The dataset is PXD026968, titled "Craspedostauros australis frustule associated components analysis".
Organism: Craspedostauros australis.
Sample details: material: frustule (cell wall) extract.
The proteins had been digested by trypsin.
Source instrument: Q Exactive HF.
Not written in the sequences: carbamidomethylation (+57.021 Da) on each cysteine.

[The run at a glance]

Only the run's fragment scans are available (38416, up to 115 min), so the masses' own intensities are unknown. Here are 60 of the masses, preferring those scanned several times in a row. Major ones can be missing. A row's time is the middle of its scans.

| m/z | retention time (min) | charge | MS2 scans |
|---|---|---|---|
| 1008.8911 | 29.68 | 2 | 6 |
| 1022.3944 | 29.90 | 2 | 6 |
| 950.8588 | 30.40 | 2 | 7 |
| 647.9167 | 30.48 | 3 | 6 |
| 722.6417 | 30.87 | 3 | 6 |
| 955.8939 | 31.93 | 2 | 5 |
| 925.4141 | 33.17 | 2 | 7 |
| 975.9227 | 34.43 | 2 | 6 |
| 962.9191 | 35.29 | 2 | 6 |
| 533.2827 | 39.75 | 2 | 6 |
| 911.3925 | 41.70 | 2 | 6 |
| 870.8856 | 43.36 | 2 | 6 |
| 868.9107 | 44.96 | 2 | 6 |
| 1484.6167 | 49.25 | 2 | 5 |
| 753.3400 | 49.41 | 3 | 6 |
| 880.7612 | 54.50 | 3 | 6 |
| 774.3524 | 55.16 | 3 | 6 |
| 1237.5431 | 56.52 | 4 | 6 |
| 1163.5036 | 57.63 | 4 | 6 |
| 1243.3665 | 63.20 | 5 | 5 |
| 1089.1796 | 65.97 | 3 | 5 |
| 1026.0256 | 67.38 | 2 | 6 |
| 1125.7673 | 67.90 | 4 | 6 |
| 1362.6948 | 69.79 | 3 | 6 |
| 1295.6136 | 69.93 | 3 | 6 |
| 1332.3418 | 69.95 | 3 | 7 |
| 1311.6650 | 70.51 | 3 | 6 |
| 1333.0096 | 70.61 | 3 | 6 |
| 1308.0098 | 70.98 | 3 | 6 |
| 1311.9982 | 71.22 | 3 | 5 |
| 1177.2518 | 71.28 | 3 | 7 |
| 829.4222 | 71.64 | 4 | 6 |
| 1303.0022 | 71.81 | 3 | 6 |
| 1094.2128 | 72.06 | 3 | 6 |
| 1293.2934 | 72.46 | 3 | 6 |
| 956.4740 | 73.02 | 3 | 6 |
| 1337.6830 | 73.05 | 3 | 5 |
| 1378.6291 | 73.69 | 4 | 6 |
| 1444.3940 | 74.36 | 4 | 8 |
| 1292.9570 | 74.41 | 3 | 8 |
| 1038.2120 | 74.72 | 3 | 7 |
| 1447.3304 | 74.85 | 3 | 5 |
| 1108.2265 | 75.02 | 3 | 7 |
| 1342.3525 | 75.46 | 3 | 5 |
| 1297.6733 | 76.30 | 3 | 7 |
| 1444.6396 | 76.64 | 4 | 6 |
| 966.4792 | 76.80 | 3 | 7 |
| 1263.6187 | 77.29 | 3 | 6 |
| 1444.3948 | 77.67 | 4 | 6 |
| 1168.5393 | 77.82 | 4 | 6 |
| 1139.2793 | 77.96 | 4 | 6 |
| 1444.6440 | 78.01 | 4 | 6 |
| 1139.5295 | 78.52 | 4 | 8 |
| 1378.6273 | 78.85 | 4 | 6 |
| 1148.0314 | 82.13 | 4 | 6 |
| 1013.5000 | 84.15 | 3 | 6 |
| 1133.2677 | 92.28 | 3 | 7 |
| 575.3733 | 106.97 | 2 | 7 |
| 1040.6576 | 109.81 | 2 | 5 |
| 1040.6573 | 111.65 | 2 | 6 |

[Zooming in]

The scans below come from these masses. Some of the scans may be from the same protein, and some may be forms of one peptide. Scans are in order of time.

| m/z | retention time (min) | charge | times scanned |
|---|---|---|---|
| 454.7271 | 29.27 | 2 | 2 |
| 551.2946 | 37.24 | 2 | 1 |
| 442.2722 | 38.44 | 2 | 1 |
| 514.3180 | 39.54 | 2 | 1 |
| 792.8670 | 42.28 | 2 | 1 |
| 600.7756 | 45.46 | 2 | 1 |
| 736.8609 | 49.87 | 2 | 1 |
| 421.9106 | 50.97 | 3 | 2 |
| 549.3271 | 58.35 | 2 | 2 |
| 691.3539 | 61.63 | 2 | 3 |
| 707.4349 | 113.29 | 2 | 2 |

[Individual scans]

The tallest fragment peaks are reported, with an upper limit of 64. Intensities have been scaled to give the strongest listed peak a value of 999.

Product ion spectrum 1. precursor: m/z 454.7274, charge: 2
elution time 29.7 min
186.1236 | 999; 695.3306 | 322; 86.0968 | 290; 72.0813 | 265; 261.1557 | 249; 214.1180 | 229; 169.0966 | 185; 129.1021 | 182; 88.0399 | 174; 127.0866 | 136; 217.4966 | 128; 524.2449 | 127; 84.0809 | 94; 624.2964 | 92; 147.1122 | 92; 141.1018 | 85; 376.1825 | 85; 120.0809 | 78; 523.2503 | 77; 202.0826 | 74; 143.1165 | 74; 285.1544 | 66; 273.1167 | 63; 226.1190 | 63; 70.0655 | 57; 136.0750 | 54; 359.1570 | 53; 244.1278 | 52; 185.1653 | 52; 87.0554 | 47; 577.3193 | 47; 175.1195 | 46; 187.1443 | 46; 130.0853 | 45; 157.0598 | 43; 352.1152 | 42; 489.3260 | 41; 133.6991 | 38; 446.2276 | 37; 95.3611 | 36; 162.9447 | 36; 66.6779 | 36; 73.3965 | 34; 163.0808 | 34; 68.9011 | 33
Possible sequences:
1. NVATFDNK (firm, 99%)
Explained peaks:
186.1236  a2
695.3306  y6
72.0813  V immonium
261.1557  y2
214.1180  b2
129.1021  y1-H2O
88.0399  D immonium
84.0809  K-NH3 immonium
624.2964  y5
147.1122  y1
376.1825  y3
120.0809  F immonium
523.2503  y4
285.1544  b3
359.1570  y3-NH3
244.1278  y2-NH3
87.0554  a1
130.0853  y1-NH3

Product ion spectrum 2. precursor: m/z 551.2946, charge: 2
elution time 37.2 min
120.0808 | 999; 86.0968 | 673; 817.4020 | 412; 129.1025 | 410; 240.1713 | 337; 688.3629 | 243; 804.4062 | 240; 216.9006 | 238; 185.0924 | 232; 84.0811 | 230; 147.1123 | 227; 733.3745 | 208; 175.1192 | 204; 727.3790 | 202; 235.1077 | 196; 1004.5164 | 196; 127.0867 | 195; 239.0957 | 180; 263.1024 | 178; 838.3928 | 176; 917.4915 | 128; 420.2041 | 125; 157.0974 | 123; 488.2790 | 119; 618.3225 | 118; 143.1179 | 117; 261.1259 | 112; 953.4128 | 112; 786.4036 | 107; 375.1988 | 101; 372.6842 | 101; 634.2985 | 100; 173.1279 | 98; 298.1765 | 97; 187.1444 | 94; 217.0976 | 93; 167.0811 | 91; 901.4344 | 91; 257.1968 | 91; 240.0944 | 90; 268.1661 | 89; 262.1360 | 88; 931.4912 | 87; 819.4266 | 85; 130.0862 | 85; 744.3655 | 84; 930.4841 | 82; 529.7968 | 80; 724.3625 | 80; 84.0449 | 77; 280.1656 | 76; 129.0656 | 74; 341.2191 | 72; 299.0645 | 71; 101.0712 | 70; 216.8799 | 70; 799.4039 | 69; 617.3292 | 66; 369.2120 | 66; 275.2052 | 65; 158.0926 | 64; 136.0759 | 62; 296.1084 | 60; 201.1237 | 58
Possible sequences:
1. PSIAVVDSADK (firm, 99%)
Explained peaks:
86.0968  L/I immonium
129.1025  y1-H2O
804.4062  y8
185.0924  b2
84.0811  K-NH3 immonium
147.1123  y1
733.3745  y7
1004.5164  y10
917.4915  y9
420.2041  y4
157.0974  a2
786.4036  y8-H2O
634.2985  y6
298.1765  b3
167.0811  b2-H2O
262.1360  y2
130.0862  y1-NH3
280.1656  b3-H2O
341.2191  a4
369.2120  b4

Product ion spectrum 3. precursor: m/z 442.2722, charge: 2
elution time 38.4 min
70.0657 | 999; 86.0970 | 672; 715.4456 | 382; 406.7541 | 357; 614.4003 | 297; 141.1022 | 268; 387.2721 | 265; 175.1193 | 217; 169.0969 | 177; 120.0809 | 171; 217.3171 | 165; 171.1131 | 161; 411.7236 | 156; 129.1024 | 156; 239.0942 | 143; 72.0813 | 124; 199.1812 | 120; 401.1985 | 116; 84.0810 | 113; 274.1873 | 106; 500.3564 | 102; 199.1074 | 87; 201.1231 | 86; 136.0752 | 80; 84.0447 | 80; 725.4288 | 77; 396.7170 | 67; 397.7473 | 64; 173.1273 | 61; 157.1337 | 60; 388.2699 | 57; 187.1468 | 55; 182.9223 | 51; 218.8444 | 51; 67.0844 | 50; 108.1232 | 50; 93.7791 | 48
Possible sequences:
1. APTNILVR (firm, 99%)
Explained peaks:
70.0657  P immonium
86.0970  L/I immonium
715.4456  y6
406.7541  y7++
614.4003  y5
141.1022  a2
387.2721  y3
175.1193  y1
169.0969  b2
171.1131  internal PT-CO
72.0813  V immonium
274.1873  y2
500.3564  y4
199.1074  internal PT
397.7473  y7-H2O++

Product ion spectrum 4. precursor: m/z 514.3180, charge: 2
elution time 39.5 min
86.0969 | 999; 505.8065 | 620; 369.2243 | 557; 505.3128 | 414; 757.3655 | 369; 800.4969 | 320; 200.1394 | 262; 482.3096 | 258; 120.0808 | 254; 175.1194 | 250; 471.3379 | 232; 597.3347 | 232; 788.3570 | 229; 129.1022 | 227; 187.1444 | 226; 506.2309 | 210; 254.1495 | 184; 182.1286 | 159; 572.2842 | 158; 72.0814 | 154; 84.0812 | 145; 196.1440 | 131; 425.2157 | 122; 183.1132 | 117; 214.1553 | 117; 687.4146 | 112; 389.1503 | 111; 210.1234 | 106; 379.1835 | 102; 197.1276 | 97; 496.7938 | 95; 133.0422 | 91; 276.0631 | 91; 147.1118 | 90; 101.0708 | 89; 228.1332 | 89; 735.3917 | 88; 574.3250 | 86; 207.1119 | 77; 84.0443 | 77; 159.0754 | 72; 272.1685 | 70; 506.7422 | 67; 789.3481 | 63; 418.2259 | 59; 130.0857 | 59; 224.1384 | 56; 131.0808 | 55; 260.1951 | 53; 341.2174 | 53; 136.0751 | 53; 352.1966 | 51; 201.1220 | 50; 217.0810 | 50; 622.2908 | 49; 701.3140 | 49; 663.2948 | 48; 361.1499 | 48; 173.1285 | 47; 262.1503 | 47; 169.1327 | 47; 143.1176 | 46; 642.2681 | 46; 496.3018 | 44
Possible sequences:
1. QVLIRPSSK (fair, 70%)
Explained peaks:
86.0969  L/I immonium
505.8065  parent-NH3++
505.3128  parent-H2O++
800.4969  y7
200.1394  a2
129.1022  y1-H2O
72.0814  V immonium
84.0812  K-NH3 immonium
687.4146  y6
210.1234  b2-H2O
147.1118  y1
101.0708  a1
228.1332  b2
574.3250  y5
84.0443  Q-NH3 immonium
418.2259  y4
130.0857  y1-NH3
341.2174  b3

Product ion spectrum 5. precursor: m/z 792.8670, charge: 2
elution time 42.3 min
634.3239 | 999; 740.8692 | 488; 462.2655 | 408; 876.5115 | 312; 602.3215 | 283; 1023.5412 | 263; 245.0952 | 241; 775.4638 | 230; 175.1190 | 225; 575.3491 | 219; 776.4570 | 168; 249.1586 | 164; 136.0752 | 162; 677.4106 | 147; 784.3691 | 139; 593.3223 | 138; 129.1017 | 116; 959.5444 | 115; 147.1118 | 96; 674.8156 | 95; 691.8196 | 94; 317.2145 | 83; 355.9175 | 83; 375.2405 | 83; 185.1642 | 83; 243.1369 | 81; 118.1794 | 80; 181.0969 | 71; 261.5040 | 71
Possible sequences:
1. SDDPM(ox)M(ox)TSIISTVR (firm, 99%)
Explained peaks:
634.3239  y11++
462.2655  y4
876.5115  y8
602.3215  y11-CH4SO++
1023.5412  y9
245.0952  internal PM(ox)
775.4638  y7
175.1190  y1
575.3491  y5
959.5444  y9-CH4SO

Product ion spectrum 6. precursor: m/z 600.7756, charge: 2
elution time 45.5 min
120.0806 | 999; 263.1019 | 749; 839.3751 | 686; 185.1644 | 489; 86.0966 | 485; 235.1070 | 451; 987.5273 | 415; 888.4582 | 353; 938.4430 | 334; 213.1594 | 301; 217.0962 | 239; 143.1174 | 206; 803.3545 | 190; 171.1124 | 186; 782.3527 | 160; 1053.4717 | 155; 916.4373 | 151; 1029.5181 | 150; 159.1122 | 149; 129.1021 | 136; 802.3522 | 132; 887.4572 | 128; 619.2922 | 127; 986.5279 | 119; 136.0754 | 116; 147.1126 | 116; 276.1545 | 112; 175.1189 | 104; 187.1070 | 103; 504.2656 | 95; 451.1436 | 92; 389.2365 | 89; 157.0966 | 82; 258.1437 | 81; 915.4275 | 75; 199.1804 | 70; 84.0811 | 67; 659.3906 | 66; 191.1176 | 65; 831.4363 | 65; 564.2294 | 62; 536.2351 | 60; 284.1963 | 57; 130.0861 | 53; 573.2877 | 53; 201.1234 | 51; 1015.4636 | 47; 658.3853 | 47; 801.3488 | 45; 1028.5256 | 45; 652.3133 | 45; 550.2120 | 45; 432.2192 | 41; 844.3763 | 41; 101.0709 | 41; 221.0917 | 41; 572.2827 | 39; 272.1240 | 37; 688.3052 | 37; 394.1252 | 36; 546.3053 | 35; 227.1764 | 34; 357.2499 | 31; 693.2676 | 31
Possible sequences:
1. FDVGYDDIEK (firm, 99%)
Explained peaks:
120.0806  F immonium
263.1019  b2
839.3751  y7
86.0966  L/I immonium
235.1070  a2
938.4430  y8
782.3527  y6
1053.4717  y9
129.1021  y1-H2O
619.2922  y5
136.0754  Y immonium
147.1126  y1
276.1545  y2
504.2656  y4
451.1436  internal GYDD
389.2365  y3
157.0966  internal VG
258.1437  y2-H2O
84.0811  K-NH3 immonium
130.0861  y1-NH3
221.0917  internal GY
272.1240  internal DVG
394.1252  internal YDD

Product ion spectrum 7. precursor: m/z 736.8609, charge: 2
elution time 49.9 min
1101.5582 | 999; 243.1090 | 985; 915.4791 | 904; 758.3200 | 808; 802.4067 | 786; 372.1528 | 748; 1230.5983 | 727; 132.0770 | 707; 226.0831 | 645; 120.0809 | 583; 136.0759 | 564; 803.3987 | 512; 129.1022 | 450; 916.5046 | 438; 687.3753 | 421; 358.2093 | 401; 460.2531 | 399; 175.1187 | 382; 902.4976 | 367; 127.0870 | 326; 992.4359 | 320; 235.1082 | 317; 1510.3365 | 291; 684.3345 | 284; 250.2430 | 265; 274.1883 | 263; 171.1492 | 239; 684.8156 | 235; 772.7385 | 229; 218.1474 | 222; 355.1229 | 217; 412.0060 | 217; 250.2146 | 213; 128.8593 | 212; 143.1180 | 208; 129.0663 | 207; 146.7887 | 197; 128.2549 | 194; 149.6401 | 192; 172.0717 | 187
Possible sequences:
1. NQEWIDNIGEVR (firm, 99%)
Explained peaks:
1101.5582  y9
243.1090  b2
915.4791  y8
802.4067  y7
372.1528  b3
1230.5983  y10
226.0831  b2-NH3
687.3753  y6
460.2531  y4
175.1187  y1
274.1883  y2
355.1229  b3-NH3

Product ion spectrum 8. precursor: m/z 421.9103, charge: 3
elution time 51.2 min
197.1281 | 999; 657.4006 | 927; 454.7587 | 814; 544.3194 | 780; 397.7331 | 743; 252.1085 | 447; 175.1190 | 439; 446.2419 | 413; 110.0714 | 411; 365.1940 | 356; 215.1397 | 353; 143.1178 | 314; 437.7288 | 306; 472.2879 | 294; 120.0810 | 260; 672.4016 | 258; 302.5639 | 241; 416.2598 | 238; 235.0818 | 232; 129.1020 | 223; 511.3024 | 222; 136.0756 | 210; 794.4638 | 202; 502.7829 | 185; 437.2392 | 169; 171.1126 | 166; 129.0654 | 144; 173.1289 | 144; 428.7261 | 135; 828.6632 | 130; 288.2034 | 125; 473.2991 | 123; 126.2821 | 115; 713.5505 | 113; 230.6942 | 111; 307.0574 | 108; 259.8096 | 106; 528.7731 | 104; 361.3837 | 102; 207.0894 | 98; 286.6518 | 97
Possible sequences:
1. ELINHIQQLR (firm, 99%)
Explained peaks:
657.4006  y5
454.7587  y7++
544.3194  y4
397.7331  y6++
252.1085  internal NH
175.1190  y1
446.2419  y7-NH3++
110.0714  H immonium
365.1940  internal INH
215.1397  a2
416.2598  y3
511.3024  y8++
794.4638  y6
502.7829  y8-NH3++
288.2034  y2

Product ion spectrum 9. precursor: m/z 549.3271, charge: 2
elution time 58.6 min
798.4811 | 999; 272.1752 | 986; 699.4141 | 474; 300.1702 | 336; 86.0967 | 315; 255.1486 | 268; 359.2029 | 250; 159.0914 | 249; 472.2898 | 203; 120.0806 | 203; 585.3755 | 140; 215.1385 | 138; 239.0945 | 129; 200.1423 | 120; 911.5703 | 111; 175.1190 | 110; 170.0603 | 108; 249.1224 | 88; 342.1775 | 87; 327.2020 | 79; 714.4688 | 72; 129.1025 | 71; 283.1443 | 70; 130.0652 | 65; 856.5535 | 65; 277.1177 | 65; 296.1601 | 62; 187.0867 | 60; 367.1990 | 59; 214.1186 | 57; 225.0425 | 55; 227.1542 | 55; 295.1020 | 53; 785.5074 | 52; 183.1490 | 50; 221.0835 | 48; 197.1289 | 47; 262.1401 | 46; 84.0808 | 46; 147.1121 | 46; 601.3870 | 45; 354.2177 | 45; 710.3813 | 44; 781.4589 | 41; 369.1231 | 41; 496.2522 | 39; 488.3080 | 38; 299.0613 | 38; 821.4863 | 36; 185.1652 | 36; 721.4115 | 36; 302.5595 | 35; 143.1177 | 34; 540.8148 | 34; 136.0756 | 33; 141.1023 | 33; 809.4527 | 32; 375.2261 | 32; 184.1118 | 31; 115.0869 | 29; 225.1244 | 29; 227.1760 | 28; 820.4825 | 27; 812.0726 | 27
Possible sequences:
1. WIVNLLPSR (firm, 98%)
Explained peaks:
798.4811  y7
272.1752  a2
699.4141  y6
300.1702  b2
86.0967  L/I immonium
359.2029  y3
159.0914  W immonium
472.2898  y4
585.3755  y5
911.5703  y8
175.1190  y1
342.1775  y3-NH3
327.2020  internal IVN
214.1186  internal VN
781.4589  y7-NH3
496.2522  b4-NH3
540.8148  parent-NH3++
227.1760  internal LL

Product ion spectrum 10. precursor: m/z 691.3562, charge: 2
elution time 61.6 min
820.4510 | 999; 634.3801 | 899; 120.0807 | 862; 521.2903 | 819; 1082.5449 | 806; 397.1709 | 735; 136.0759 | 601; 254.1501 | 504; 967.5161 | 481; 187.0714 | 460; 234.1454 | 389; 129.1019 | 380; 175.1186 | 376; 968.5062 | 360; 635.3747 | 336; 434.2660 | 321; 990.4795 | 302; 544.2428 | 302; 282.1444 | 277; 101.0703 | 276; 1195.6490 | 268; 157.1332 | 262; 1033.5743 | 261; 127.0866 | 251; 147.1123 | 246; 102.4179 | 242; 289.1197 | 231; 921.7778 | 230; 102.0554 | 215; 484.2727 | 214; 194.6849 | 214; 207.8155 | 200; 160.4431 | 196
Possible sequences:
1. EGIDFWLSTVSK (firm, 99%)
Explained peaks:
820.4510  y7
634.3801  y6
120.0807  F immonium
521.2903  y5
1082.5449  y9
397.1709  b4-H2O
967.5161  y8
187.0714  b2
234.1454  y2
129.1019  y1-H2O
434.2660  y4
544.2428  b5-H2O
282.1444  b3-H2O
1195.6490  y10
147.1123  y1
102.0554  a1
484.2727  y8++

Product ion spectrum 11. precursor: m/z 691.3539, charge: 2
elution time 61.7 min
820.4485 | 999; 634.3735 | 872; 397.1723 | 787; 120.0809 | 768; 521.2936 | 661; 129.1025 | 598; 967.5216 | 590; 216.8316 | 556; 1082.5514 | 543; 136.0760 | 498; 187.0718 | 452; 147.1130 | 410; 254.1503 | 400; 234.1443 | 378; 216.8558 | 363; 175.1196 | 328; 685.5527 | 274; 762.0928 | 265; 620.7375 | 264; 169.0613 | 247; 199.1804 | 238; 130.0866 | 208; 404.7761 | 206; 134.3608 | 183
The same precursor as scan 10 and at about the same time. Shared peaks include that scan's b2, y1, y2, y5, y6, y7, y8 and y9.
Possible sequences:
1. EGIDFWLSTVSK (firm, 99%)
Explained peaks:
820.4485  y7
634.3735  y6
397.1723  b4-H2O
120.0809  F immonium
521.2936  y5
129.1025  y1-H2O
967.5216  y8
1082.5514  y9
187.0718  b2
147.1130  y1
234.1443  y2
169.0613  b2-H2O
130.0866  y1-NH3

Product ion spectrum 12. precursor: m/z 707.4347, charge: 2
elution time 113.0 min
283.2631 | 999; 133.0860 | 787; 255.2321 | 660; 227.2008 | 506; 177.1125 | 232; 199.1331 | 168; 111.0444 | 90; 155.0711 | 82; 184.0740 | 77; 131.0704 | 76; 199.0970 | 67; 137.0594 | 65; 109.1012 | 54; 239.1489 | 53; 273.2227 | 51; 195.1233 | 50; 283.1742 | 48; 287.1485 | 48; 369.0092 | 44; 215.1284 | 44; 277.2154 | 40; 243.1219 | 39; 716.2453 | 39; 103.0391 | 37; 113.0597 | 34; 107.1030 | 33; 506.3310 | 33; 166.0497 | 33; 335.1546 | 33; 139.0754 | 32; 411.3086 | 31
Possible sequences: none found

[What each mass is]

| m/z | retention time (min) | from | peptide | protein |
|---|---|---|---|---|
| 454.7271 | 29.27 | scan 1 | NVATFDNK | Uncharacterized protein (A0A6T6FLZ2) |
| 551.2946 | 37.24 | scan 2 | PSIAVVDSADK | Uncharacterized protein (A0A6T6FLZ2) |
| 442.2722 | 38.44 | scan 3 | APTNILVR | Translocon Sec61/SecY plug domain-containing protein (A0A7R9WQJ4) |
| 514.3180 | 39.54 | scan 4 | QVLIRPSSK (uncertain) | 40S ribosomal protein S15a (A0A7R9ZP51), if the peptide is right |
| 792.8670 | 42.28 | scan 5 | SDDPM(ox)M(ox)TSIISTVR | Clathrin/coatomer adaptor adaptin-like N-terminal domain-containing protein (A0A7R9ZR24) |
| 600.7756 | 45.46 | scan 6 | FDVGYDDIEK | 40S ribosomal protein S15a (A0A7R9ZP51) |
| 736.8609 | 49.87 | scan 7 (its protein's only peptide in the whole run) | NQEWIDNIGEVR | Uncharacterized protein (A0A7R9ZNJ2) (rests on one peptide) |
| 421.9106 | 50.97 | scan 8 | ELINHIQQLR | Uncharacterized protein (A0A6T6FLZ2) |
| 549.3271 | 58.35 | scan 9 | WIVNLLPSR | 40S ribosomal protein S15a (A0A7R9ZP51) |
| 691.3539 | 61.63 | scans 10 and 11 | EGIDFWLSTVSK | Uncharacterized protein (A0A6T6FLZ2) |
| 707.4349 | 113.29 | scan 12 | unlabelled | - |

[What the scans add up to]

- Scans 1, 2, 8, 10 and 11: 4 peptides of Uncharacterized protein (CAUS1442_LOCUS7987, A0A6T6FLZ2). These scans cover residues 12-21, 52-59, 97-107 and 140-151 of its 161 residues.
- Scans 6 and 9: 2 peptides of 40S ribosomal protein S15a (CAUS1442_LOCUS10170, A0A7R9ZP51). These scans cover residues 79-97 of its 130 residues. Scan 4 may belong here too.